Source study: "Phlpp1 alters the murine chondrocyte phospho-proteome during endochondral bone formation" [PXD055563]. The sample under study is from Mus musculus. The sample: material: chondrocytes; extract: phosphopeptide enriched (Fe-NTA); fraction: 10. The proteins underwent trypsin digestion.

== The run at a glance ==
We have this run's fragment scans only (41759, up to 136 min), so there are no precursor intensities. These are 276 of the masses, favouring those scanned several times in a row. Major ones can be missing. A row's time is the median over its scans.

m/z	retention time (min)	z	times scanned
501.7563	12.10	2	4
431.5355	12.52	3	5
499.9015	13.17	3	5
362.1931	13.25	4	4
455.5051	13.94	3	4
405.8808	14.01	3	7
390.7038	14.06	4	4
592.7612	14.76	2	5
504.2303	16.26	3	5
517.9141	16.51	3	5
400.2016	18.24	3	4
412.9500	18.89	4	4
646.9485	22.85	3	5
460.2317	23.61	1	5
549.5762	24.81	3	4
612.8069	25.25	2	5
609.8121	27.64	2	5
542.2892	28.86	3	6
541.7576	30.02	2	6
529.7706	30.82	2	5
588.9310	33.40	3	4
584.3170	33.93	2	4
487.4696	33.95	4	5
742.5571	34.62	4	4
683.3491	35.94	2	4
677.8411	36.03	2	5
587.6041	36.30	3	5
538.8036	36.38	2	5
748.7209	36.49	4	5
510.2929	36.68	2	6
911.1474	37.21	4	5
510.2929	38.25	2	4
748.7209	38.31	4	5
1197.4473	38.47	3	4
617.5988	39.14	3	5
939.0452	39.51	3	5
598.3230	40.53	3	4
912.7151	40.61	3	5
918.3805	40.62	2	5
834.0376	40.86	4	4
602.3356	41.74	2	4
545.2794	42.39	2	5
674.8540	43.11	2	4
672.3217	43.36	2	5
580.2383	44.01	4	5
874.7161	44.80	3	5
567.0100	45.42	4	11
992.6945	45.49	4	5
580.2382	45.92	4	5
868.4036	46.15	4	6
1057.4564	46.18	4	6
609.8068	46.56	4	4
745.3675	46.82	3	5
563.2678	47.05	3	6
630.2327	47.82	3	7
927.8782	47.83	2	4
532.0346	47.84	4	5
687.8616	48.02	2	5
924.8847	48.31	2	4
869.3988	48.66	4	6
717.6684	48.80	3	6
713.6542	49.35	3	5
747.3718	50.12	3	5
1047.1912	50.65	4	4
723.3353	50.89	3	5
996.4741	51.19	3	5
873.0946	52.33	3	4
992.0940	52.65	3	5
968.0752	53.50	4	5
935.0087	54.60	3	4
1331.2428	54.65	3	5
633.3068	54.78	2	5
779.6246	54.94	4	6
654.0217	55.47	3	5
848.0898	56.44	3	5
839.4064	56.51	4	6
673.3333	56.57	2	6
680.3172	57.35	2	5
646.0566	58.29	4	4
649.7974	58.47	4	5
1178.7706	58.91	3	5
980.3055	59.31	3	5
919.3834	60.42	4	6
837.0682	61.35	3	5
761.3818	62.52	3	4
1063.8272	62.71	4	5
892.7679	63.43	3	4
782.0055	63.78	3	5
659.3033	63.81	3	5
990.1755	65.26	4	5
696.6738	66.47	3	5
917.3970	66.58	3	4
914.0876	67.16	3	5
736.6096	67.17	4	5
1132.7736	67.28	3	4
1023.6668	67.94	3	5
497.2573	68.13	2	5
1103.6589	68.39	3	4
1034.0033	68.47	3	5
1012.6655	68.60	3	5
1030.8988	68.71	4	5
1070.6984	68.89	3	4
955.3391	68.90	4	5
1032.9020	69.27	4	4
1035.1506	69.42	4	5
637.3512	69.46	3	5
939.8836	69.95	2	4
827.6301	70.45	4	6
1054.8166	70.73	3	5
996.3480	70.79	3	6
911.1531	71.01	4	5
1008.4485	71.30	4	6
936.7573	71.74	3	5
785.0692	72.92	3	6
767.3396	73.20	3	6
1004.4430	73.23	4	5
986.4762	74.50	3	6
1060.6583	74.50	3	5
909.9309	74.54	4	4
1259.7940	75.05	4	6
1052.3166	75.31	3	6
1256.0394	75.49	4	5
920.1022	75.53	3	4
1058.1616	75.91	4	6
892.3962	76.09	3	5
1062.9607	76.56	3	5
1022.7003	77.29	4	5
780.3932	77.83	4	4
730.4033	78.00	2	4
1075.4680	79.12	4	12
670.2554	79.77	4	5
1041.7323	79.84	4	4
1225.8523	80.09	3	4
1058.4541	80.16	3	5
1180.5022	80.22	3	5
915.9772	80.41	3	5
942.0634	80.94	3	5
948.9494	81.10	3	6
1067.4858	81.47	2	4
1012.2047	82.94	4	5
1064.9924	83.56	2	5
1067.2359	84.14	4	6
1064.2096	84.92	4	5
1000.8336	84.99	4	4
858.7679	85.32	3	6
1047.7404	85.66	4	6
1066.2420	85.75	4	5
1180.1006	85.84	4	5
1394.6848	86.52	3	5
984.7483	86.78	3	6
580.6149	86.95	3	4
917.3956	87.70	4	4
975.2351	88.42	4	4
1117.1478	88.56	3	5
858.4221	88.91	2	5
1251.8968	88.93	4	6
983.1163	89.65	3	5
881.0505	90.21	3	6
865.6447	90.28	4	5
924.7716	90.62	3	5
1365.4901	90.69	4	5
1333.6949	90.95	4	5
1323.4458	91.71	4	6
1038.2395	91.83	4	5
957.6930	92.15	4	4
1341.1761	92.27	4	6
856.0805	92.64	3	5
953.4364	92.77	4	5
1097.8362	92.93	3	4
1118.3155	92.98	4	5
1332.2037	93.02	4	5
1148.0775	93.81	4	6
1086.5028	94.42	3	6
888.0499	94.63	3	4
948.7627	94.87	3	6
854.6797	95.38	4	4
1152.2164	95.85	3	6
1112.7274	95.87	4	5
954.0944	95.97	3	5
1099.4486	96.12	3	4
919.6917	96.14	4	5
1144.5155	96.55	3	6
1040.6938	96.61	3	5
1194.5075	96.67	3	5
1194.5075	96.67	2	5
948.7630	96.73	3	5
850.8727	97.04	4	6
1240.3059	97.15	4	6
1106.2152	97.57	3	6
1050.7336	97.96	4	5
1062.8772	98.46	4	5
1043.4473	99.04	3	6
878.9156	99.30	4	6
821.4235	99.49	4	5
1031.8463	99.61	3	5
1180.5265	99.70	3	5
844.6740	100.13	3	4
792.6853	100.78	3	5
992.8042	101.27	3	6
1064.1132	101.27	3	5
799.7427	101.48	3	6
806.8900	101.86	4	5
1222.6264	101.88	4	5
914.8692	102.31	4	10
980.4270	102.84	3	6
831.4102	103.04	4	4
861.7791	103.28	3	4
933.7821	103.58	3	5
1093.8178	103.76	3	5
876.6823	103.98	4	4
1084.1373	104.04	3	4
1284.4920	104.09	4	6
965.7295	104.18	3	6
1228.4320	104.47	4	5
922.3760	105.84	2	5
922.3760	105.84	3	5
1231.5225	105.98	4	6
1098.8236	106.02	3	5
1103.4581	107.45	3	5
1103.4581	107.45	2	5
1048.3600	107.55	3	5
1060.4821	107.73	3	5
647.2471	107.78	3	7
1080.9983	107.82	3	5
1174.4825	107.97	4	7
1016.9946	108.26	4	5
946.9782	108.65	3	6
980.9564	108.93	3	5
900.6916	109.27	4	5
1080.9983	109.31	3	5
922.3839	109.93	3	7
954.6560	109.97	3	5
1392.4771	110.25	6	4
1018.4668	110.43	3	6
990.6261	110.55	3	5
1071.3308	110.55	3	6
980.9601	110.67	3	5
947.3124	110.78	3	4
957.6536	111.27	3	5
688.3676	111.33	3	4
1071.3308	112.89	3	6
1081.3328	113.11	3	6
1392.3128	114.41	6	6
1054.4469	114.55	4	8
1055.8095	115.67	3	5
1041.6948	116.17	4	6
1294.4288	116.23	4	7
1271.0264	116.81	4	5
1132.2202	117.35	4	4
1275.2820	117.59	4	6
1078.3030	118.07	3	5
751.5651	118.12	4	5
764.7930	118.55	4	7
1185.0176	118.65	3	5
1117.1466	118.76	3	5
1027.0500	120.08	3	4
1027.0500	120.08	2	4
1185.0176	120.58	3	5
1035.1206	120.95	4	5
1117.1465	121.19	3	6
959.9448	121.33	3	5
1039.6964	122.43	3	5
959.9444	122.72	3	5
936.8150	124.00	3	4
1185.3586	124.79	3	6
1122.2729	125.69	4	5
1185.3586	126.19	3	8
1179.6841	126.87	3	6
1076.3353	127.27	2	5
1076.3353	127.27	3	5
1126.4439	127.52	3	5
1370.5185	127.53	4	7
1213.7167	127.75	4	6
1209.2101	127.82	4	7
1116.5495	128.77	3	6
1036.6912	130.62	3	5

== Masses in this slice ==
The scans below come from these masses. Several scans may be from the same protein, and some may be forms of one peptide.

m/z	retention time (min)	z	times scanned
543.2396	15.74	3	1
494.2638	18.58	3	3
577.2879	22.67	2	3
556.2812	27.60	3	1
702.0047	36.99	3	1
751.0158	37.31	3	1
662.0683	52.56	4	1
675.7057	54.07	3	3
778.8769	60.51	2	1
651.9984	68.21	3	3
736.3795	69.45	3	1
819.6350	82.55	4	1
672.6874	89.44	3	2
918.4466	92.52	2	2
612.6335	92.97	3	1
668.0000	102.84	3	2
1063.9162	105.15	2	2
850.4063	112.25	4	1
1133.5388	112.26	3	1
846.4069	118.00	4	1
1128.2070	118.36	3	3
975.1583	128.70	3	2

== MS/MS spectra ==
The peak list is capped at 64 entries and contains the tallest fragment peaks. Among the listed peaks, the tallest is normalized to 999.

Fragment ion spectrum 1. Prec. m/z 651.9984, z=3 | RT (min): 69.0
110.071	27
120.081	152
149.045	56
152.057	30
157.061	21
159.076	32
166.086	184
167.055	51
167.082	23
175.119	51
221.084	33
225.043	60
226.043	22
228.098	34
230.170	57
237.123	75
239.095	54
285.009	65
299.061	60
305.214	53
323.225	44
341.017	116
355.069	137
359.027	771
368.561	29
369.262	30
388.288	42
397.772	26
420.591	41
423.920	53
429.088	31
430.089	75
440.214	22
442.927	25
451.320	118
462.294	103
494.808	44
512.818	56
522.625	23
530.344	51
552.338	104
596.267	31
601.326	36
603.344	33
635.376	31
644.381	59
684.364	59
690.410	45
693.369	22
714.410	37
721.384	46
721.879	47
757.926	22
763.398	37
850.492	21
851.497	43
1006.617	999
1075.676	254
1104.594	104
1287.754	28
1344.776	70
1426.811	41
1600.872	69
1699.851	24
Peak identities: 166.086 y1+ +F, 237.123 y2+ +A, 369.262 b1++ +(tmtpro)-K(tmtpro), 397.772 b2++ +G, 462.294 b3++ +E, 1104.594 b4+ +T(ph), 601.326 b5++ +P, 693.369 b7++ +PS, 721.879 b8++ +G, 1006.617 b4-H3PO4+, 552.338 b5-H3PO4++, 1287.754 b7-H3PO4+, 644.381 b7-H3PO4++, 684.364 b7-H2O++, 1344.776 b8-H3PO4+, 763.398 b9-H2O++, 1699.851 b11-H2O+, 159.076 int. GT, 440.214 int. PPSGT, 120.081 immonium F, 305.214 intact tag
Putative peptide: (tmtpro)-K(tmtpro)GET(ph)PPSGTSSAF
Probability correct: 0.99
Other contenders: none found

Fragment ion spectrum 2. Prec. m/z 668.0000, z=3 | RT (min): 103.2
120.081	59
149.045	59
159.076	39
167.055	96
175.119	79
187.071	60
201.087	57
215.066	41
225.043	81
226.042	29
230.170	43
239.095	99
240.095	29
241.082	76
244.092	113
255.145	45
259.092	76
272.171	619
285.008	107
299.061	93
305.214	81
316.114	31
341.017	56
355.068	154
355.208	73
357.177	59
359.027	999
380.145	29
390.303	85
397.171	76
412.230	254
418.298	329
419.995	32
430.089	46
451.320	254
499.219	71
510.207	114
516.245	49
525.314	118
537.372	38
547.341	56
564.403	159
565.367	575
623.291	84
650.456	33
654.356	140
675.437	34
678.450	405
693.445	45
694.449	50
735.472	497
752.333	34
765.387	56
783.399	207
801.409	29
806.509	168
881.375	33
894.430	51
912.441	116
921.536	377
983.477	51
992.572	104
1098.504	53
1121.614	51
Peak identities: 175.119 y1+ +R, 272.171 y2+ +P, 510.207 y4+ +GT(ph), 623.291 y5+ +I, 752.333 y6+ +E, 881.375 y7+ +E, 418.298 b1+ +(tmtpro)-I, 565.367 b2+ +F, 678.450 b3+ +L, 735.472 b4+ +G, 806.509 b5+ +A, 921.536 b6+ +D, 992.572 b7+ +A, 1121.614 b8+ +E, 255.145 y2-NH3+, 355.208 y3-H3PO4+, 412.230 y4-H3PO4+, 525.314 y5-H3PO4+, 654.356 y6-H3PO4+, 783.399 y7-H3PO4+, 912.441 y8-H3PO4+, 983.477 y9-H3PO4+, 1098.504 y10-H3PO4+, 390.303 a1+, 537.372 a2+, 650.456 a3+, 159.076 int. AD-CO, 187.071 int. AD, 201.087 int. AE, 241.082 int. EE-H2O, 244.092 int. GAD, 259.092 int. EE, 316.114 int. DAE, 357.177 int. LGAD, 120.081 immonium F, 305.214 intact tag
Putative peptide: (tmtpro)-IFLGADAEEEIGT(ph)PR
Probability correct: 0.99
Other contenders: none found

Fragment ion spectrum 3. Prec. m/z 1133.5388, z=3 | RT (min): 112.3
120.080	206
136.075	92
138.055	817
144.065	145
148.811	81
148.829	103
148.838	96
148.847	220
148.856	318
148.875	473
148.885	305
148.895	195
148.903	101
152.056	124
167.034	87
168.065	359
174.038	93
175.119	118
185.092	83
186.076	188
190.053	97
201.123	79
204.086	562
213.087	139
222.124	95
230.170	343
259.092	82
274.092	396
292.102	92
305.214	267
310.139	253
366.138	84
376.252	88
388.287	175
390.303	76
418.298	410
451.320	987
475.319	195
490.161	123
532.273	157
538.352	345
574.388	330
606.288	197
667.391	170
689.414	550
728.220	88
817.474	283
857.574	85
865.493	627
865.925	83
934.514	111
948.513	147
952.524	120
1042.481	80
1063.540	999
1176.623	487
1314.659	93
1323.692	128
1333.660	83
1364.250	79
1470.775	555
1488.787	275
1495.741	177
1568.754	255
Peak identities: 451.320 y1+ +K(tmtpro), 538.352 y2+ +S, 667.391 y3+ +E, 865.493 y5+ +PT, 952.524 y6+ +S, 1488.787 y11+, 418.298 b1+ +(tmtpro)-L, 475.319 b2+ +G, 574.388 b3+ +V, 689.414 b4+ +D, 817.474 b5+ +Q, 948.513 b6+ +M, 1063.540 b7+ +D, 1176.623 b8+ +L, 1323.692 b9+ +F, 1495.741 b11+ +GD, 934.514 y6-H2O+, 1470.775 y11-H2O+, 390.303 a1+, 185.092 int. SP, 213.087 int. PD, 310.139 int. PPD, 490.161 int. DQMD, 120.080 immonium F, 305.214 intact tag
Putative peptide: (tmtpro)-LGVDQMDLFGDM(ox)ST(ph)PPDLNSPTESK(tmtpro)
Probability correct: 0.45
Other contenders: (tmtpro)-LGVDQMDLFGDM(ox)STPPDLNS(ph)PTESK(tmtpro) (confidence 0.30); (tmtpro)-LGVDQMDLFGDM(ox)S(ph)TPPDLNSPTESK(tmtpro) (confidence 0.20)
The doubt is over which residue is modified.

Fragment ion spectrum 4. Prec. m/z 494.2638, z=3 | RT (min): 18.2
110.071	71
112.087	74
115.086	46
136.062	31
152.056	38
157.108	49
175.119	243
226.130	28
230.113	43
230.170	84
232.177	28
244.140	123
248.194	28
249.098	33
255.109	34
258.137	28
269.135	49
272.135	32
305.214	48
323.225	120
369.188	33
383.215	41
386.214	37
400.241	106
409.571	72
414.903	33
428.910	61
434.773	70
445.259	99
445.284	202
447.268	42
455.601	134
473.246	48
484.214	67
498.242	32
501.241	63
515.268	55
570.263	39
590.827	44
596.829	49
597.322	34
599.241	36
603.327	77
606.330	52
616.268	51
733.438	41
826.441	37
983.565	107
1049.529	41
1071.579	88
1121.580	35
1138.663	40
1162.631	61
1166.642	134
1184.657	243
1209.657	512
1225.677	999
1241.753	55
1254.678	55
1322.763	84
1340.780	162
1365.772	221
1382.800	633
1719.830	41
Peak identities: no assignments
Putative peptide: unidentified

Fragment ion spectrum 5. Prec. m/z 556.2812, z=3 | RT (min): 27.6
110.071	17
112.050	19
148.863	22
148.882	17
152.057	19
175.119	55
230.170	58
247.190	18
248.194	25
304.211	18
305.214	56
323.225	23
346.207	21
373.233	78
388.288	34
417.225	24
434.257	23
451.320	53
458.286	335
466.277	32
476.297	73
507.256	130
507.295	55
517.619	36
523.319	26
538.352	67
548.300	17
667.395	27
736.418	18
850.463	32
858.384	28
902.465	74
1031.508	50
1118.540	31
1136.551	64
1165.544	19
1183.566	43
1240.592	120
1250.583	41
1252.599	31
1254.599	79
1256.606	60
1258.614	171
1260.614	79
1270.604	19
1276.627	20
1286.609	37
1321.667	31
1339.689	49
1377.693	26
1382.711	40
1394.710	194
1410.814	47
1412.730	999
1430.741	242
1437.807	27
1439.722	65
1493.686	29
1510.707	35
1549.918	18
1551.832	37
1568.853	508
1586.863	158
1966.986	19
Peak identities: 451.320 y1+ +K(tmtpro), 538.352 y2+ +S, 667.395 y3+ +E, 434.257 b1+ +(tmtpro)-E, 417.225 b4++ +REN, 736.418 y4-H3PO4+, 850.463 y5-H3PO4+, 902.465 b5-H3PO4+, 1031.508 b6-H3PO4+, 1118.540 b7-H3PO4+, 305.214 intact tag
Putative peptide: (tmtpro)-ERENS(ph)ESK(tmtpro)
Probability correct: 0.90
Other contenders: none found

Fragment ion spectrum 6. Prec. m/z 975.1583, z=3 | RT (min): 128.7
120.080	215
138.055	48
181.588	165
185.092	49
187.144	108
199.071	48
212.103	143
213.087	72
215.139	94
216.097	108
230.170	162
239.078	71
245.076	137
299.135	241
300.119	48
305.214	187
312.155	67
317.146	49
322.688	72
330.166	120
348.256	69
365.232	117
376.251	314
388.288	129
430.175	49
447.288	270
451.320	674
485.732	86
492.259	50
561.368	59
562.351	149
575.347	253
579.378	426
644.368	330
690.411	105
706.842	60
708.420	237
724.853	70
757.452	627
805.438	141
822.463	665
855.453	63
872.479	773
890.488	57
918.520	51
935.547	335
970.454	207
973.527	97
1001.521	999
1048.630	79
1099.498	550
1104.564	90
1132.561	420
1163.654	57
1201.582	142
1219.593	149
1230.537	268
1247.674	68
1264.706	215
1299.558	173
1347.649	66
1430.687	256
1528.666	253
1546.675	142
Peak identities: 451.320 y1+ +K(tmtpro), 579.378 y2+ +Q, 708.420 y3+ +E, 822.463 y4+ +N, 935.547 y5+ +L, 1048.630 y6+ +L, 1163.654 y7+ +D, 1264.706 y8+ +T, 376.251 b1+ +(tmtpro)-A, 447.288 b2+ +A, 575.347 b3+ +Q, 970.454 b6+ +S(ph)LD, 1099.498 b7+ +E, 1230.537 b8+ +M, 1546.675 b11+ +SQT, 561.368 y2-H2O+, 562.351 y2-NH3+, 690.411 y3-H2O+, 805.438 y4-NH3+, 918.520 y5-NH3+, 1247.674 y8-NH3+, 644.368 b4-H3PO4+, 757.452 b5-H3PO4+, 872.479 b6-H3PO4+, 1001.521 b7-H3PO4+, 1132.561 b8-H3PO4+, 1219.593 b9-H3PO4+, 1299.558 b9-H2O+, 1347.649 b10-H3PO4+, 1528.666 b11-H2O+, 348.256 a1+, 187.144 int. TI-CO, 215.139 int. TI, 216.097 int. SQ, 245.076 int. DE, 299.135 int. SQT-H2O, 312.155 int. ITD-H2O, 317.146 int. SQT, 330.166 int. ITD, 305.214 intact tag
Putative peptide: (tmtpro)-AAQS(ph)LDEMSQTITDLLNEQK(tmtpro)
Probability correct: 0.99
Other contenders: none found

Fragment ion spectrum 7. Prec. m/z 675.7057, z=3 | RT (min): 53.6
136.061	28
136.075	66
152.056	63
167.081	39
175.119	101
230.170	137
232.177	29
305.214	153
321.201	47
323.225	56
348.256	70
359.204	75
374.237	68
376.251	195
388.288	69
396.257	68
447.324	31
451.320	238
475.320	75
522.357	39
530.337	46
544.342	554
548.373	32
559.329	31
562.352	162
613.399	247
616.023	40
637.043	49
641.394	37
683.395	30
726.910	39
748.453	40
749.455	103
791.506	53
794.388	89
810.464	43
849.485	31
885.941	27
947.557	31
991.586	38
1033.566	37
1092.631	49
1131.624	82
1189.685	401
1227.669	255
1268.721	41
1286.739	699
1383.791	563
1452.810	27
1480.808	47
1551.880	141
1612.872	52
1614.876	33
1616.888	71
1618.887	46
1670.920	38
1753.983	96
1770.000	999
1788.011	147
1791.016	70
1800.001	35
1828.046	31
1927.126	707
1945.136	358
Peak identities: 175.119 y1+ +R, 359.204 y3+ +PS, 791.506 y4+ +K(tmtpro), 396.257 y4++, 991.586 y6+ +AE, 1092.631 y7+ +T, 1189.685 y8+ +P, 1286.739 y9+ +P, 1383.791 y10+ +P, 376.251 b1+ +(tmtpro)-A, 475.320 b2+ +V, 1268.721 y9-H2O+, 683.395 y10-H2O++, 1452.810 y11-H3PO4+, 726.910 y11-H3PO4++, 1551.880 y12-H3PO4+, 544.342 b3-H3PO4+, 641.394 b4-H3PO4+, 348.256 a1+, 447.324 a2+, 305.214 intact tag
Putative peptide: (tmtpro)-AVS(ph)PPPTAEK(tmtpro)PSR
Probability correct: 0.99
Other contenders: none found

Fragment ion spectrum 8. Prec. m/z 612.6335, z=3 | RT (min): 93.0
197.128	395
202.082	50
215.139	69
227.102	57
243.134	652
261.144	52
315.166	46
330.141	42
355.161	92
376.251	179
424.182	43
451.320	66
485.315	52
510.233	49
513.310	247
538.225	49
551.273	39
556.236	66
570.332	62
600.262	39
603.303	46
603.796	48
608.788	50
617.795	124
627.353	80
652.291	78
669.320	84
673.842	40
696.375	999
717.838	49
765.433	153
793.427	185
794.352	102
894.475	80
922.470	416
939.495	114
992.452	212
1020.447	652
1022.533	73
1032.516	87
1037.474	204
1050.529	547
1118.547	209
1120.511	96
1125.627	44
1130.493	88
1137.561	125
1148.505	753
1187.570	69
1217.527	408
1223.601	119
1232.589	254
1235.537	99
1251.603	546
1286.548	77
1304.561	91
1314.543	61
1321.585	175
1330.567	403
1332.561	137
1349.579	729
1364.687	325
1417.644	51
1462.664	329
Peak identities: 261.144 y2+ +EI, 376.251 b1+ +(tmtpro)-A, 513.310 b2+ +H, 570.332 b3+ +G, 627.353 b4+ +G, 794.352 b5+ +S(ph), 1020.447 b7+ +PE, 1148.505 b8+ +Q, 1235.537 b9+ +S, 1349.579 b10+ +N, 1462.664 b11+ +L, 243.134 y2-H2O+, 696.375 b5-H3PO4+, 793.427 b6-H3PO4+, 922.470 b7-H3PO4+, 1050.529 b8-H3PO4+, 1130.493 b8-H2O+, 1137.561 b9-H3PO4+, 1217.527 b9-H2O+, 1251.603 b10-H3PO4+, 1332.561 b10-NH3+, 1364.687 b11-H3PO4+, 485.315 a2+, 992.452 a7+, 1120.511 a8+, 1321.585 a10+, 202.082 int. SN, 227.102 int. PE, 315.166 int. SNL, 330.141 int. QSN, 355.161 int. PEQ, 556.236 int. PEQSN, 669.320 int. PEQSNL
Putative peptide: (tmtpro)-AHGGS(ph)PEQSNLLEI
Probability correct: 0.99
Other contenders: none found

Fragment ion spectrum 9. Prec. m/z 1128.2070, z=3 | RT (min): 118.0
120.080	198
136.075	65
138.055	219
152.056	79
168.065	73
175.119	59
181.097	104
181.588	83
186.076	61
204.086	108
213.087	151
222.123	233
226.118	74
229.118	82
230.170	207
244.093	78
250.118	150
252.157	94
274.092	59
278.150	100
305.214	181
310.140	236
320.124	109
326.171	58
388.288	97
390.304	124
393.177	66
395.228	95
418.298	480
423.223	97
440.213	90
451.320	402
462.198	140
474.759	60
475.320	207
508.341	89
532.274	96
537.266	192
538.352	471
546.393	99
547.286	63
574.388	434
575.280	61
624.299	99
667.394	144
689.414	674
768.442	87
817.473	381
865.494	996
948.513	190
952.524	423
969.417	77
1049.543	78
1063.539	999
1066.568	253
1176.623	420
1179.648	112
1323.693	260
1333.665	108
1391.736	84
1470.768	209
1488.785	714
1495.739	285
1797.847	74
Peak identities: 451.320 y1+ +K(tmtpro), 538.352 y2+ +S, 667.394 y3+ +E, 768.442 y4+ +T, 865.494 y5+ +P, 952.524 y6+ +S, 1066.568 y7+ +N, 1179.648 y8+ +L, 1391.736 y10+ +PD, 1488.785 y11+ +P, 418.298 b1+ +(tmtpro)-L, 475.320 b2+ +G, 574.388 b3+ +V, 689.414 b4+ +D, 817.473 b5+ +Q, 948.513 b6+ +M, 1063.539 b7+ +D, 1176.623 b8+ +L, 1323.693 b9+ +F, 1495.739 b11+ +GD, 1049.543 y7-NH3+, 1470.768 y11-H2O+, 390.304 a1+, 546.393 a3+, 213.087 int. PD, 229.118 int. DL, 244.093 int. DQ, 310.140 int. PPD, 320.124 int. FGD, 326.171 int. PDL, 423.223 int. PPDL, 440.213 int. PDLN, 537.266 int. PPDLN, 624.299 int. PPDLNS, 120.080 immonium F, 305.214 intact tag
Putative peptide: (tmtpro)-LGVDQMDLFGDMST(ph)PPDLNSPTESK(tmtpro)
Probability correct: 0.55
Other contenders: (tmtpro)-LGVDQMDLFGDMS(ph)TPPDLNSPTESK(tmtpro) (confidence 0.40)
The doubt is over which residue is modified.

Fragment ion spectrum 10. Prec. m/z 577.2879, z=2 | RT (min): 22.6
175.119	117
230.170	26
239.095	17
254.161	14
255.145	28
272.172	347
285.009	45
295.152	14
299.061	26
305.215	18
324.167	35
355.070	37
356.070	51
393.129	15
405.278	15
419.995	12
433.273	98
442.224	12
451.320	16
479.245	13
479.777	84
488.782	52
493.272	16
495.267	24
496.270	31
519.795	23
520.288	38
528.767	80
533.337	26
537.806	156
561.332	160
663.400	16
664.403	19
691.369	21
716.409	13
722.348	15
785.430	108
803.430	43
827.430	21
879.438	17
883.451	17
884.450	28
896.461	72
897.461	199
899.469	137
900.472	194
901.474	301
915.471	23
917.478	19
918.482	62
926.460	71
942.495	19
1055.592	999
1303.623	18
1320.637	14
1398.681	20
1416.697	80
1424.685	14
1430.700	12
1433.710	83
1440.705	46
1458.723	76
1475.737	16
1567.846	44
Peak identities: 175.119 y1+ +R, 272.172 y2+ +P, 433.273 b1+ +(tmtpro)-Q, 561.332 b2+ +Q, 254.161 y2-H2O+, 255.145 y2-NH3+, 495.267 y5-H3PO4+, 405.278 a1+, 533.337 a2+, 305.215 intact tag
Putative peptide: (tmtpro)-QQPGS(ph)PR
Probability correct: 0.98
Other contenders: none found

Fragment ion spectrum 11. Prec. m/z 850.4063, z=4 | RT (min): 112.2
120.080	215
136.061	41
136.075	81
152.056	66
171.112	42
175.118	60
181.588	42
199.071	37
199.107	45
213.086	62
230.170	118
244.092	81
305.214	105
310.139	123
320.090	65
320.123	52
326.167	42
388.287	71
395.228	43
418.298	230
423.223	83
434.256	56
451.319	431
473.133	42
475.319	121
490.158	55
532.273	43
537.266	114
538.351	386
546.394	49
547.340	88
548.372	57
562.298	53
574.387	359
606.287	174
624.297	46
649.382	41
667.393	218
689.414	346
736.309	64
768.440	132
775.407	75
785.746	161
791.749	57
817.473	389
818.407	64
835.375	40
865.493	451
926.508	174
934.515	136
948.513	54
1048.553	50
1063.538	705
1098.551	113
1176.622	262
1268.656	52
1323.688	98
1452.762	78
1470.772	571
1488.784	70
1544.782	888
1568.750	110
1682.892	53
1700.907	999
Peak identities: 451.319 y1+ +K(tmtpro), 538.351 y2+ +S, 667.393 y3+ +E, 768.440 y4+ +T, 865.493 y5+ +P, 1568.750 y11+, 418.298 b1+ +(tmtpro)-L, 475.319 b2+ +G, 574.387 b3+ +V, 689.414 b4+ +D, 817.473 b5+ +Q, 948.513 b6+ +M, 1063.538 b7+ +D, 1176.622 b8+ +L, 1323.688 b9+ +F, 649.382 y3-H2O+, 934.515 y6-H3PO4+, 1048.553 y7-H3PO4+, 1470.772 y11-H3PO4+, 546.394 a3+, 171.112 int. TP-CO, 199.107 int. TP, 213.086 int. PD, 244.092 int. DQ, 310.139 int. PPD, 320.090 int. GDM(ox), 320.123 int. FGD, 423.223 int. PPDL, 490.158 int. DQMD, 537.266 int. PPDLN, 120.080 immonium F, 305.214 intact tag
Putative peptide: (tmtpro)-LGVDQMDLFGDM(ox)STPPDLNS(ph)PTESK(tmtpro)
Probability correct: 0.98
Other contenders: none found

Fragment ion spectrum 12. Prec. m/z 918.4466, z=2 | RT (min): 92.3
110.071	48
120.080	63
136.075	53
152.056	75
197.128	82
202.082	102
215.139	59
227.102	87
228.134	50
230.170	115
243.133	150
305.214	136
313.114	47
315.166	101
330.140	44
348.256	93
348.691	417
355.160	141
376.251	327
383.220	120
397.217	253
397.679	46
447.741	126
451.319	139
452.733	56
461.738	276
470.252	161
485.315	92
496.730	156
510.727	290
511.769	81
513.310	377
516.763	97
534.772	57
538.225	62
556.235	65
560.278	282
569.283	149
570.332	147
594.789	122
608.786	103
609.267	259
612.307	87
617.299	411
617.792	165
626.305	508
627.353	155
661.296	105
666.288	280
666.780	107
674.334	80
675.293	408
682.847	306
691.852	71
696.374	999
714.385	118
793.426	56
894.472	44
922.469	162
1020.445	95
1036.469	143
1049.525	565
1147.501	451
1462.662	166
Same neutral mass as scan 8, at another charge. Recurring here: scan 8's b1+, b2+, b3+, b4+, b7+ and b11+.
Peak identities: 376.251 b1+ +(tmtpro)-A, 513.310 b2+ +H, 570.332 b3+ +G, 627.353 b4+ +G, 1020.445 b7+ +S(ph)PE, 510.727 b7++, 675.293 b10++ +QSN, 1462.662 b11+ +L, 243.133 y2-H2O+, 696.374 b5-H3PO4+, 793.426 b6-H3PO4+, 922.469 b7-H3PO4+, 461.738 b7-H3PO4++, 569.283 b9-H3PO4++, 609.267 b9-H2O++, 626.305 b10-H3PO4++, 666.288 b10-H2O++, 666.780 b10-NH3++, 682.847 b11-H3PO4++, 348.256 a1+, 485.315 a2+, 202.082 int. SN, 227.102 int. PE, 228.134 int. NL, 315.166 int. SNL, 330.140 int. QSN, 355.160 int. PEQ, 556.235 int. PEQSN, 110.071 immonium H, 305.214 intact tag
Putative peptide: (tmtpro)-AHGGS(ph)PEQSNLLEI
Probability correct: 0.99
Other contenders: none found

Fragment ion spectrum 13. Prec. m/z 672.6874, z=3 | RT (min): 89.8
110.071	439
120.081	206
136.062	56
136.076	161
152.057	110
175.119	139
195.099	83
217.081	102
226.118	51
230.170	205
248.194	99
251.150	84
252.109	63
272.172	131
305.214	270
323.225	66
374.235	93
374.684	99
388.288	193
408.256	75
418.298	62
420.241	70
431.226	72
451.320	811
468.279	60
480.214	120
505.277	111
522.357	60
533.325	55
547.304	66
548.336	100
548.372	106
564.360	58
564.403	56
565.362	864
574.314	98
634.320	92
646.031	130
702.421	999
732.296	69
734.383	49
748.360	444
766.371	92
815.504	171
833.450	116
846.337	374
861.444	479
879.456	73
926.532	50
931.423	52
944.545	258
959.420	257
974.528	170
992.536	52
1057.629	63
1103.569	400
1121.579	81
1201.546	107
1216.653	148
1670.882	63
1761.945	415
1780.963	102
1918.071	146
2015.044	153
Peak identities: 451.320 y1+ +K(tmtpro), 565.362 y2+ +N, 702.421 y3+ +H, 815.504 y4+ +L, 408.256 y4++, 944.545 y5+ +E, 1057.629 y6+ +I, 732.296 b3+ +(tmtpro)-S(ph)ME, 846.337 b4+ +N, 959.420 b5+ +L, 1201.546 b7+ +IE, 548.336 y2-NH3+, 926.532 y5-H2O+, 505.277 b2-H3PO4+, 634.320 b3-H3PO4+, 748.360 b4-H3PO4+, 861.444 b5-H3PO4+, 974.528 b6-H3PO4+, 1103.569 b7-H3PO4+, 1216.653 b8-H3PO4+, 734.383 b10-H3PO4++, 931.423 a5+, 251.150 int. LH, 252.109 int. HN, 110.071 immonium H, 305.214 intact tag
Putative peptide: (tmtpro)-S(ph)MENLIELHNK(tmtpro)
Probability correct: 0.99
Other contenders: none found

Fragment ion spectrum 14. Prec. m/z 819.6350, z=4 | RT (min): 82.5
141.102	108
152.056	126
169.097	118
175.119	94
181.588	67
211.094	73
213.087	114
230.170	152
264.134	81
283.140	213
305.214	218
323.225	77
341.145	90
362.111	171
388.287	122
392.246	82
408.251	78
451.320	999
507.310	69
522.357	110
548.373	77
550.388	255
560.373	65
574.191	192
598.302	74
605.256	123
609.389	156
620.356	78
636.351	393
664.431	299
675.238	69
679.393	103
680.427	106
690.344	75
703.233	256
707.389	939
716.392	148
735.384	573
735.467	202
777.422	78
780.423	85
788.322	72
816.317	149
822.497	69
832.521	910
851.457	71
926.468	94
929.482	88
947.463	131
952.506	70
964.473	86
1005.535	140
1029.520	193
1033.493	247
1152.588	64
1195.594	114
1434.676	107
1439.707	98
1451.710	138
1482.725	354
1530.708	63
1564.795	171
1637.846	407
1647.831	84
Peak identities: 451.320 y1+ +K(tmtpro), 550.388 y2+ +V, 664.431 y3+ +N, 735.467 y4+ +A, 832.521 y5+ +P, 1647.831 y12+, 507.310 b2+ +(tmtpro)-TT, 636.351 b3+ +E, 707.389 b4+ +A, 964.473 b6+ +PC(cam), 408.251 y5-NH3++, 1033.493 b7-H3PO4+, 1530.708 b12-H3PO4+, 679.393 a4+, 141.102 int. AP-CO, 169.097 int. AP, 213.087 int. PD, 283.140 int. PAN, 362.111 int. PPS(ph), 574.191 int. PPS(ph)PD, 703.233 int. PPS(ph)PDE, 305.214 intact tag
Putative peptide: (tmtpro)-TTEAPC(cam)S(ph)PGSQQPPS(ph)PDELPANVK(tmtpro)
Probability correct: 0.80
Other contenders: (tmtpro)-TTEAPC(cam)SPGS(ph)QQPPS(ph)PDELPANVK(tmtpro) (confidence 0.05)
The doubt is over which residue is modified.

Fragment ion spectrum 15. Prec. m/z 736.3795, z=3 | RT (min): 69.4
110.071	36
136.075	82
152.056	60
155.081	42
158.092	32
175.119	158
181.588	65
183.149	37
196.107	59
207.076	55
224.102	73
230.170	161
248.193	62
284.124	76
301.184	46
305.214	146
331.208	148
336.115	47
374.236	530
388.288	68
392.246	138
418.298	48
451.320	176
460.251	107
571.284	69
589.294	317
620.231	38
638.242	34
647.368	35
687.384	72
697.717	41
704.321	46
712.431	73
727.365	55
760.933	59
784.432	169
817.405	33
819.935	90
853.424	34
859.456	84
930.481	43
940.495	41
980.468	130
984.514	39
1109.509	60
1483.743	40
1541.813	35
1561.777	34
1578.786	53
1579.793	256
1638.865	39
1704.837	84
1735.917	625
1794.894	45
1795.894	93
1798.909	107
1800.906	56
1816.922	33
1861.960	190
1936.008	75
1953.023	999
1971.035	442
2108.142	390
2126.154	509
Peak identities: 175.119 y1+ +R, 331.208 y3+ +GV, 460.251 y4+ +E, 589.294 y5+ +E, 704.321 y6+ +D, 817.405 y7+ +I, 980.468 y8+ +Y, 1109.509 y9+ +E, 1541.813 y10+ +K(tmtpro), 1638.865 y11+ +P, 819.935 y11++, 1735.917 y12+ +P, 158.092 y1-NH3+, 571.284 y5-H2O+, 859.456 y12-H2O++, 760.933 b8-H3PO4++, 136.075 immonium Y, 305.214 intact tag
Putative peptide: (tmtpro)-S(ph)PPK(tmtpro)EYIDEEGVR
Probability correct: 0.99
Other contenders: none found

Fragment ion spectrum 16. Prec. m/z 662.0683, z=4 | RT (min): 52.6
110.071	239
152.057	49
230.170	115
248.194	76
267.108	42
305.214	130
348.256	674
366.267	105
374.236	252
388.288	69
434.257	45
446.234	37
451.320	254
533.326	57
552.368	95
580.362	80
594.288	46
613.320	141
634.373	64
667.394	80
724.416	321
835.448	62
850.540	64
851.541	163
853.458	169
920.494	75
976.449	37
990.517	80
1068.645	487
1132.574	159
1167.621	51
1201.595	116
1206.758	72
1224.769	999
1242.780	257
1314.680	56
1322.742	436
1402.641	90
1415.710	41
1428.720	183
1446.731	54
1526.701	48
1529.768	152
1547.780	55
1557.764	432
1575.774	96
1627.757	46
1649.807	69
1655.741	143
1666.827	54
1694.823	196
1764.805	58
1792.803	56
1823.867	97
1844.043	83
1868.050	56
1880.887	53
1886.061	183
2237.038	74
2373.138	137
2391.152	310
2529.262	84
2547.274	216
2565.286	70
Peak identities: 451.320 y1+ +K(tmtpro), 580.362 y2+ +E, 667.394 y3+ +S, 724.416 y4+ +G, 853.458 y5+ +E, 990.517 y6+ +H, 434.257 b1+ +(tmtpro)-E, 594.288 b2+ +C(cam), 920.494 b5+ +LGR, 1132.574 b7+ +PD, 1526.701 b10+ +S(ph)LN, 1655.741 b11+ +E, 1792.803 b12+ +H, 835.448 y5-H2O+, 1415.710 y10-H3PO4+, 1201.595 b8-H3PO4+, 1314.680 b9-H3PO4+, 1428.720 b10-H3PO4+, 1557.764 b11-H3PO4+, 1694.823 b12-H3PO4+, 1823.867 b13-H3PO4+, 1880.887 b14-H3PO4+, 1764.805 a12+, 110.071 immonium H, 305.214 intact tag
Putative peptide: (tmtpro)-EC(cam)LGRPDS(ph)LNEHEGSEK(tmtpro)
Probability correct: 0.99
Other contenders: none found

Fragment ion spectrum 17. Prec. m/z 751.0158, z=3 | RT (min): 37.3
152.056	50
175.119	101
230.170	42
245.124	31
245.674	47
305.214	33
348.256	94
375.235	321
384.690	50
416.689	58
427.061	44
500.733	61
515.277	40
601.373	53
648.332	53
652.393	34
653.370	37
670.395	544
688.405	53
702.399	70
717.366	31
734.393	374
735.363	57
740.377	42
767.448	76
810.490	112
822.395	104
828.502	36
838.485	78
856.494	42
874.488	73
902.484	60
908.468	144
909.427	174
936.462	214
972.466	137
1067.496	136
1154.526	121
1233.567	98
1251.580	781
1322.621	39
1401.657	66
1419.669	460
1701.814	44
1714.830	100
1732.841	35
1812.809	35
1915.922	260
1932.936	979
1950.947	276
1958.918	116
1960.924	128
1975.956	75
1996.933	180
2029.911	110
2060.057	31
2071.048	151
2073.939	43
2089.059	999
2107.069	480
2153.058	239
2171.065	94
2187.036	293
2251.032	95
Peak identities: 175.119 y1+ +R, 375.235 y3+ +LS, 648.332 y6+ +ASD, 735.363 y7+ +S, 822.395 y8+ +S, 909.427 y9+ +S, 1067.496 y11+ +SA, 1154.526 y12+ +S, 1251.580 y13+ +P, 1322.621 y14+ +A, 1419.669 y15+ +P, 416.689 b4++, 500.733 b6++ +PA, 245.124 y2-NH3+, 1233.567 y13-H2O+, 1401.657 y15-H2O+, 1701.814 y18-H3PO4+, 601.373 b3-CH4SO+, 734.393 b4-H3PO4+, 902.484 b6-H3PO4+, 936.462 b6-CH4SO+, 1812.809 b16-CH4SO+, 2251.032 prec+, 305.214 intact tag
Putative peptide: (tmtpro)-M(ox)RGS(ph)PAPSSASSSASDLSR
Probability correct: 0.99
Other contenders: none found

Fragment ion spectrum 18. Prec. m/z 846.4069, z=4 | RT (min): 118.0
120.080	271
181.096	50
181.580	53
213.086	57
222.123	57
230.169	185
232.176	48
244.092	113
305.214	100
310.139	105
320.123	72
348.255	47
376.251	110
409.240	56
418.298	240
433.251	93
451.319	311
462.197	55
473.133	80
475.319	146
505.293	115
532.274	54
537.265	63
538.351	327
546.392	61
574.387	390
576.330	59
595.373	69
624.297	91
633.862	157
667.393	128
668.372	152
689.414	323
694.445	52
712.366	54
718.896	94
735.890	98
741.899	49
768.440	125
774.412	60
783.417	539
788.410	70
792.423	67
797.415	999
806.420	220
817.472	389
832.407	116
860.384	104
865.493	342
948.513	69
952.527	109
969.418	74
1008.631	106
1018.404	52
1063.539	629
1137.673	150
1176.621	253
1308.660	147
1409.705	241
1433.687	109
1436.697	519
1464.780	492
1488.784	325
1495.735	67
Relative to scan 11, this peptide measures about 16.00 Da lighter. Recurring here: scan 11's b6+, b7+, b8+, y1+, y2+, y3+, y4+ and y5+.
Peak identities: 451.319 y1+ +K(tmtpro), 538.351 y2+ +S, 667.393 y3+ +E, 768.440 y4+ +T, 865.493 y5+ +P, 433.251 y5++, 952.527 y6+ +S, 1488.784 y11+, 418.298 b1+ +(tmtpro)-L, 475.319 b2+ +G, 574.387 b3+ +V, 689.414 b4+ +D, 817.472 b5+ +Q, 948.513 b6+ +M, 1063.539 b7+ +D, 1176.621 b8+ +L, 1495.735 b11+ +FGD, 735.890 y11-H2O++, 546.392 a3+, 213.086 int. PD, 244.092 int. DQ, 310.139 int. PPD, 320.123 int. FGD, 537.265 int. PPDLN, 624.297 int. PPDLNS, 120.080 immonium F, 305.214 intact tag
Putative peptide: (tmtpro)-LGVDQMDLFGDMST(ph)PPDLNSPTESK(tmtpro)
Probability correct: 0.60
Other contenders: (tmtpro)-LGVDQMDLFGDMS(ph)TPPDLNSPTESK(tmtpro) (confidence 0.35); (tmtpro)-LGVDQMDLFGDMSTPPDLNS(ph)PTESK(tmtpro) (confidence 0.05)
The doubt is over which residue is modified.

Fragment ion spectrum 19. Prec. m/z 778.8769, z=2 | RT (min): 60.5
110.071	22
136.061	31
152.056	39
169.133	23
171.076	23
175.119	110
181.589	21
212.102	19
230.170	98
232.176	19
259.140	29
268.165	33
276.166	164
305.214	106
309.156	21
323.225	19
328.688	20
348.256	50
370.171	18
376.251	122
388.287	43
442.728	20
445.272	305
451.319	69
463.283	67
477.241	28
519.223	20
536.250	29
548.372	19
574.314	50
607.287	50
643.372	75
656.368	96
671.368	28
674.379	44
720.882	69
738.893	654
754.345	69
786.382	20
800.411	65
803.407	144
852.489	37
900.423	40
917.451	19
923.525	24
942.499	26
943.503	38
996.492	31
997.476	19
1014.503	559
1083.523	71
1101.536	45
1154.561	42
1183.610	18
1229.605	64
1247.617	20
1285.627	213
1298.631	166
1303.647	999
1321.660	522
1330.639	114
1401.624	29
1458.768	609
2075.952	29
Peak identities: 175.119 y1+ +R, 276.166 y2+ +T, 536.250 y4+ +ME, 607.287 y5+ +A, 803.407 y7+ +PV, 917.451 y8+ +N, 1014.503 y9+ +P, 376.251 b1+ +(tmtpro)-A, 754.345 b4+ +S(ph)PN, 259.140 y2-NH3+, 519.223 y4-NH3+, 786.382 y7-NH3+, 900.423 y8-NH3+, 996.492 y9-H2O+, 997.476 y9-NH3+, 1083.523 y10-H3PO4+, 445.272 b2-H3PO4+, 656.368 b4-H3PO4+, 852.489 b6-H3PO4+, 923.525 b7-H3PO4+, 1183.610 b9-H3PO4+, 348.256 a1+, 268.165 int. PVA, 309.156 int. PNP, 305.214 intact tag
Putative peptide: (tmtpro)-AS(ph)PNPVAMETR
Probability correct: 0.99
Other contenders: none found

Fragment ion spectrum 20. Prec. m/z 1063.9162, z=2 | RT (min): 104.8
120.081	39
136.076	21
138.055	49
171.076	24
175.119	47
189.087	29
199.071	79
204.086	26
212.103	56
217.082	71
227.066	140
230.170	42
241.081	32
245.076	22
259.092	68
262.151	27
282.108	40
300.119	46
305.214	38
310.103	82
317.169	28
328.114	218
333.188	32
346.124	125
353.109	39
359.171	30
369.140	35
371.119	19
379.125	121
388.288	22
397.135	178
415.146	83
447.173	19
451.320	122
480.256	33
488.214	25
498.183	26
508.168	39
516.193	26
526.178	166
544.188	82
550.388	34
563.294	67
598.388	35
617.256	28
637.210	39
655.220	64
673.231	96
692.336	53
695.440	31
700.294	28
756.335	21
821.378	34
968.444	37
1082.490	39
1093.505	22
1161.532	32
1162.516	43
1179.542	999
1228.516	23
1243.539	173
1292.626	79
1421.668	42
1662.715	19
Peak identities: 175.119 y1+ +R, 262.151 y2+ +S, 333.188 y3+ +A, 480.256 y4+ +F, 756.335 y6+ +EM(ox), 1243.539 y10+, 245.076 b2+ +(ac)-SD, 346.124 b3+ +T, 563.294 y5-CH4SO+, 692.336 y6-CH4SO+, 821.378 y7-CH4SO+, 968.444 y8-CH4SO+, 1082.490 y9-CH4SO+, 1179.542 y10-CH4SO+, 1292.626 y11-CH4SO+, 1421.668 y12-CH4SO+, 227.066 b2-H2O+, 328.114 b3-H2O+, 415.146 b4-H3PO4+, 544.188 b5-H3PO4+, 673.231 b6-H3PO4+, 217.082 a2+, 359.171 int. PNF, 488.214 int. PNFE, 617.256 int. PNFEE, 120.081 immonium F
Putative peptide: (ac)-SDTS(ph)EEIPNFEEM(ox)FASR
Probability correct: 0.85
Other contenders: (ac)-SDT(ph)SEEIPNFEEM(ox)FASR (confidence 0.05)
The doubt is over which residue is modified.

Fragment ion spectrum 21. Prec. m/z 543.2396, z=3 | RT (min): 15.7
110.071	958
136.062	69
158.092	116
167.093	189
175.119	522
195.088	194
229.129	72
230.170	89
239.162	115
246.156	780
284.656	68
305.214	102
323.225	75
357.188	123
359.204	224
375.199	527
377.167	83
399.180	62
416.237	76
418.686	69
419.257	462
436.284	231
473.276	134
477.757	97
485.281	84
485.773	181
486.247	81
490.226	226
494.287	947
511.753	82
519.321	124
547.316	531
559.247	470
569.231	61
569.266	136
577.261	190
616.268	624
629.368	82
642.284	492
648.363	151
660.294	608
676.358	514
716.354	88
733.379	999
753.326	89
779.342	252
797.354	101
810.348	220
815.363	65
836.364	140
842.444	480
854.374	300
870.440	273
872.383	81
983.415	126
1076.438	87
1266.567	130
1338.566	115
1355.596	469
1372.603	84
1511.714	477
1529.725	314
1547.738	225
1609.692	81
Peak identities: 175.119 y1+ +R, 246.156 y2+ +A, 375.199 y3+ +E, 490.226 y4+ +D, 419.257 b1+ +(tmtpro)-N, 547.316 b2+ +Q, 676.358 b3+ +E, 733.379 b4+ +G, 870.440 b5+ +H, 486.247 b6++ +T, 158.092 y1-NH3+, 229.129 y2-NH3+, 357.188 y3-H2O+, 559.247 y5-H3PO4+, 660.294 y6-H3PO4+, 797.354 y7-H3PO4+, 399.180 y7-H3PO4++, 854.374 y8-H3PO4+, 983.415 y9-H3PO4+, 716.354 b4-NH3+, 519.321 a2+, 648.363 a3+, 842.444 a5+, 167.093 int. GH-CO, 195.088 int. GH, 110.071 immonium H, 305.214 intact tag
Putative peptide: (tmtpro)-NQEGHTS(ph)DEAR
Probability correct: 0.85
Other contenders: (tmtpro)-NQEGHT(ph)SDEAR (confidence 0.10)
The doubt is over which residue is modified.

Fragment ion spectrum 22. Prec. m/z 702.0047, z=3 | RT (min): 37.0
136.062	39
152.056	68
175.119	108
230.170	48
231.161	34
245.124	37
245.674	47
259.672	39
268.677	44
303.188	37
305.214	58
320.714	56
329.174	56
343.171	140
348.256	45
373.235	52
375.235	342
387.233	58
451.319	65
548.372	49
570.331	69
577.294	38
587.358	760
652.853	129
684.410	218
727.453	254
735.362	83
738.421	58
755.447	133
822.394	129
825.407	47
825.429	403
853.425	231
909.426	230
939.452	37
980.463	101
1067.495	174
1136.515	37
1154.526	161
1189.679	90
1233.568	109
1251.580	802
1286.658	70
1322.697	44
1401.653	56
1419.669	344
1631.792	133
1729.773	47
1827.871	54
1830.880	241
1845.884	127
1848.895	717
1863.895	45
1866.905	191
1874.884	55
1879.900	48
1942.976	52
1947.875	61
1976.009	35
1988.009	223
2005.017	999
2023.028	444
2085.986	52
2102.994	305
Compared with scan 17, this peptide measures about 147.03 Da lighter. Recurring here: scan 17's y3+, y7+, y8+, y9+, y11+, y12+, y13+ and y15+. Shifted by that mass, divided by the ion's charge: scan 17's b4++ to 343.171 (b3++ here).
Peak identities: 175.119 y1+ +R, 375.235 y3+ +LS, 577.294 y5+ +SD, 735.362 y7+ +SA, 822.394 y8+ +S, 909.426 y9+ +S, 980.463 y10+ +A, 1067.495 y11+ +S, 1154.526 y12+ +S, 1251.580 y13+ +P, 1419.669 y15+ +PA, 231.161 b1++ +(tmtpro)-R, 259.672 b2++ +G, 343.171 b3++ +S(ph), 853.425 b5+ +PA, 1729.773 b15+, 245.124 y2-NH3+, 1136.515 y12-H2O+, 1233.568 y13-H2O+, 1401.653 y15-H2O+, 587.358 b3-H3PO4+, 684.410 b4-H3PO4+, 755.447 b5-H3PO4+, 1631.792 b15-H3PO4+, 825.429 a5+, 305.214 intact tag
Putative peptide: (tmtpro)-RGS(ph)PAPSSASSSASDLSR
Probability correct: 0.99
Other contenders: none found

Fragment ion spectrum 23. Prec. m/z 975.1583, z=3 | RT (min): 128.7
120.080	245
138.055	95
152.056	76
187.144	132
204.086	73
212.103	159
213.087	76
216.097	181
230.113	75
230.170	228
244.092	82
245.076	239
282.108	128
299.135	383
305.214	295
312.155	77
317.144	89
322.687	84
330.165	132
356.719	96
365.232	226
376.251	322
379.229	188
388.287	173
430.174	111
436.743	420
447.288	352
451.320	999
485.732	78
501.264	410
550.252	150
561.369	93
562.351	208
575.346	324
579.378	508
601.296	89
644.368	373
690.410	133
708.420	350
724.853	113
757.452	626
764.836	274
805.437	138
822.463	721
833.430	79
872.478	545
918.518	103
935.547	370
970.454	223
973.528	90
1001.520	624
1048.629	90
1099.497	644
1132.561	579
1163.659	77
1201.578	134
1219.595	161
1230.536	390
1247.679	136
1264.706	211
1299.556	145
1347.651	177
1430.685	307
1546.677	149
The same precursor as scan 6 and at about the same time. Recurring here: scan 6's y1+, y2+, y3+, y4+, y5+, y6+, y7+ and y8+.
Peak identities: 451.320 y1+ +K(tmtpro), 579.378 y2+ +Q, 708.420 y3+ +E, 822.463 y4+ +N, 935.547 y5+ +L, 1048.629 y6+ +L, 1163.659 y7+ +D, 1264.706 y8+ +T, 376.251 b1+ +(tmtpro)-A, 447.288 b2+ +A, 575.346 b3+ +Q, 970.454 b6+ +S(ph)LD, 1099.497 b7+ +E, 1230.536 b8+ +M, 1546.677 b11+ +SQT, 561.369 y2-H2O+, 562.351 y2-NH3+, 690.410 y3-H2O+, 805.437 y4-NH3+, 918.518 y5-NH3+, 1247.679 y8-NH3+, 644.368 b4-H3PO4+, 757.452 b5-H3PO4+, 872.478 b6-H3PO4+, 1001.520 b7-H3PO4+, 1132.561 b8-H3PO4+, 1219.595 b9-H3PO4+, 1299.556 b9-H2O+, 1347.651 b10-H3PO4+, 212.103 int. QT-H2O, 216.097 int. SQ, 230.113 int. QT, 244.092 int. NE, 245.076 int. DE, 299.135 int. SQT-H2O, 312.155 int. ITD-H2O, 317.144 int. SQT, 330.165 int. ITD, 305.214 intact tag
Putative peptide: (tmtpro)-AAQS(ph)LDEMSQTITDLLNEQK(tmtpro)
Probability correct: 0.99
Other contenders: none found

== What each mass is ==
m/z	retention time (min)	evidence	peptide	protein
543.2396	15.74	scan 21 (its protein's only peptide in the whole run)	(tmtpro)-NQEGHTS(ph)DEAR (site uncertain)	Znfx1 (rests on one peptide)
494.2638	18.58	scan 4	not assigned	-
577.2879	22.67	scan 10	(tmtpro)-QQPGS(ph)PR	Rbl1
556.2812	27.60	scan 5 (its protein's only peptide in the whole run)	(tmtpro)-ERENS(ph)ESK(tmtpro)	Trrap (rests on one peptide)
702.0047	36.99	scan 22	(tmtpro)-RGS(ph)PAPSSASSSASDLSR	Gps1
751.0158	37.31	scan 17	(tmtpro)-M(ox)RGS(ph)PAPSSASSSASDLSR	Gps1
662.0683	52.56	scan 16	(tmtpro)-EC(cam)LGRPDS(ph)LNEHEGSEK(tmtpro)	Rb1cc1
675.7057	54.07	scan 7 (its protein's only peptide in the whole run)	(tmtpro)-AVS(ph)PPPTAEK(tmtpro)PSR	Poll (rests on one peptide)
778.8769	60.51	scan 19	(tmtpro)-AS(ph)PNPVAMETR	Sap130
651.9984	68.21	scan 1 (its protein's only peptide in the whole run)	(tmtpro)-K(tmtpro)GET(ph)PPSGTSSAF	Dab2 (rests on one peptide)
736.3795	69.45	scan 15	(tmtpro)-S(ph)PPK(tmtpro)EYIDEEGVR	Sap130
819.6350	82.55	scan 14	(tmtpro)-TTEAPC(cam)S(ph)PGSQQPPS(ph)PDELPANVK(tmtpro) (site uncertain)	Scrib
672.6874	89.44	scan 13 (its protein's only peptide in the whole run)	(tmtpro)-S(ph)MENLIELHNK(tmtpro)	Tulp3 (rests on one peptide)
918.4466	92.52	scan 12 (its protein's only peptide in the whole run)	(tmtpro)-AHGGS(ph)PEQSNLLEI	Sp7 (rests on one peptide)
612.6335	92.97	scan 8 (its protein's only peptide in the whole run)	(tmtpro)-AHGGS(ph)PEQSNLLEI	Sp7 (rests on one peptide)
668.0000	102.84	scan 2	(tmtpro)-IFLGADAEEEIGT(ph)PR	Rbl1
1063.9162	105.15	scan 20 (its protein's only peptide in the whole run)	(ac)-SDTS(ph)EEIPNFEEM(ox)FASR (site uncertain)	Ramac (rests on one peptide)
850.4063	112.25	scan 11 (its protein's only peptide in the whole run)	(tmtpro)-LGVDQMDLFGDM(ox)STPPDLNS(ph)PTESK(tmtpro)	Dab2 (rests on one peptide)
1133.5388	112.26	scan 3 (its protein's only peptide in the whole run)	(tmtpro)-LGVDQMDLFGDM(ox)ST(ph)PPDLNSPTESK(tmtpro) (site uncertain)	Dab2 (rests on one peptide)
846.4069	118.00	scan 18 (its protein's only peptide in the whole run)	(tmtpro)-LGVDQMDLFGDMST(ph)PPDLNSPTESK(tmtpro) (site uncertain)	Dab2 (rests on one peptide)
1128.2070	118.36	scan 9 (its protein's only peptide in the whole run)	(tmtpro)-LGVDQMDLFGDMST(ph)PPDLNSPTESK(tmtpro) (site uncertain)	Dab2 (rests on one peptide)
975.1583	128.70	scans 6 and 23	(tmtpro)-AAQS(ph)LDEMSQTITDLLNEQK(tmtpro)	Rb1cc1

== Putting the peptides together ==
- Scans 1, 3, 9, 11 and 18: 2 peptides of Disabled homolog 2 (Dab2, P98078). These scans cover residues 208-232 and 668-680 of its 766 residues.
- Scans 2 and 10: 2 peptides of Retinoblastoma-like protein 1 (Rbl1, Q64701). These scans cover residues 320-334 and 966-972 of its 1063 residues.
- Scans 6, 16 and 23: 2 peptides of RB1-inducible coiled-coil protein 1 (Rb1cc1, Q9ESK9). These scans cover residues 215-231 and 620-639 of its 1588 residues.
- Scans 15 and 19: 2 peptides of Histone deacetylase complex subunit SAP130 (Sap130, Q8BIH0). These scans cover residues 438-448 and 884-896 of its 1057 residues.
- Scans 17 and 22: 2 peptides of COP9 signalosome complex subunit 1 (Gps1, G3UXW9). These scans cover residues 1-19 of its 526 residues.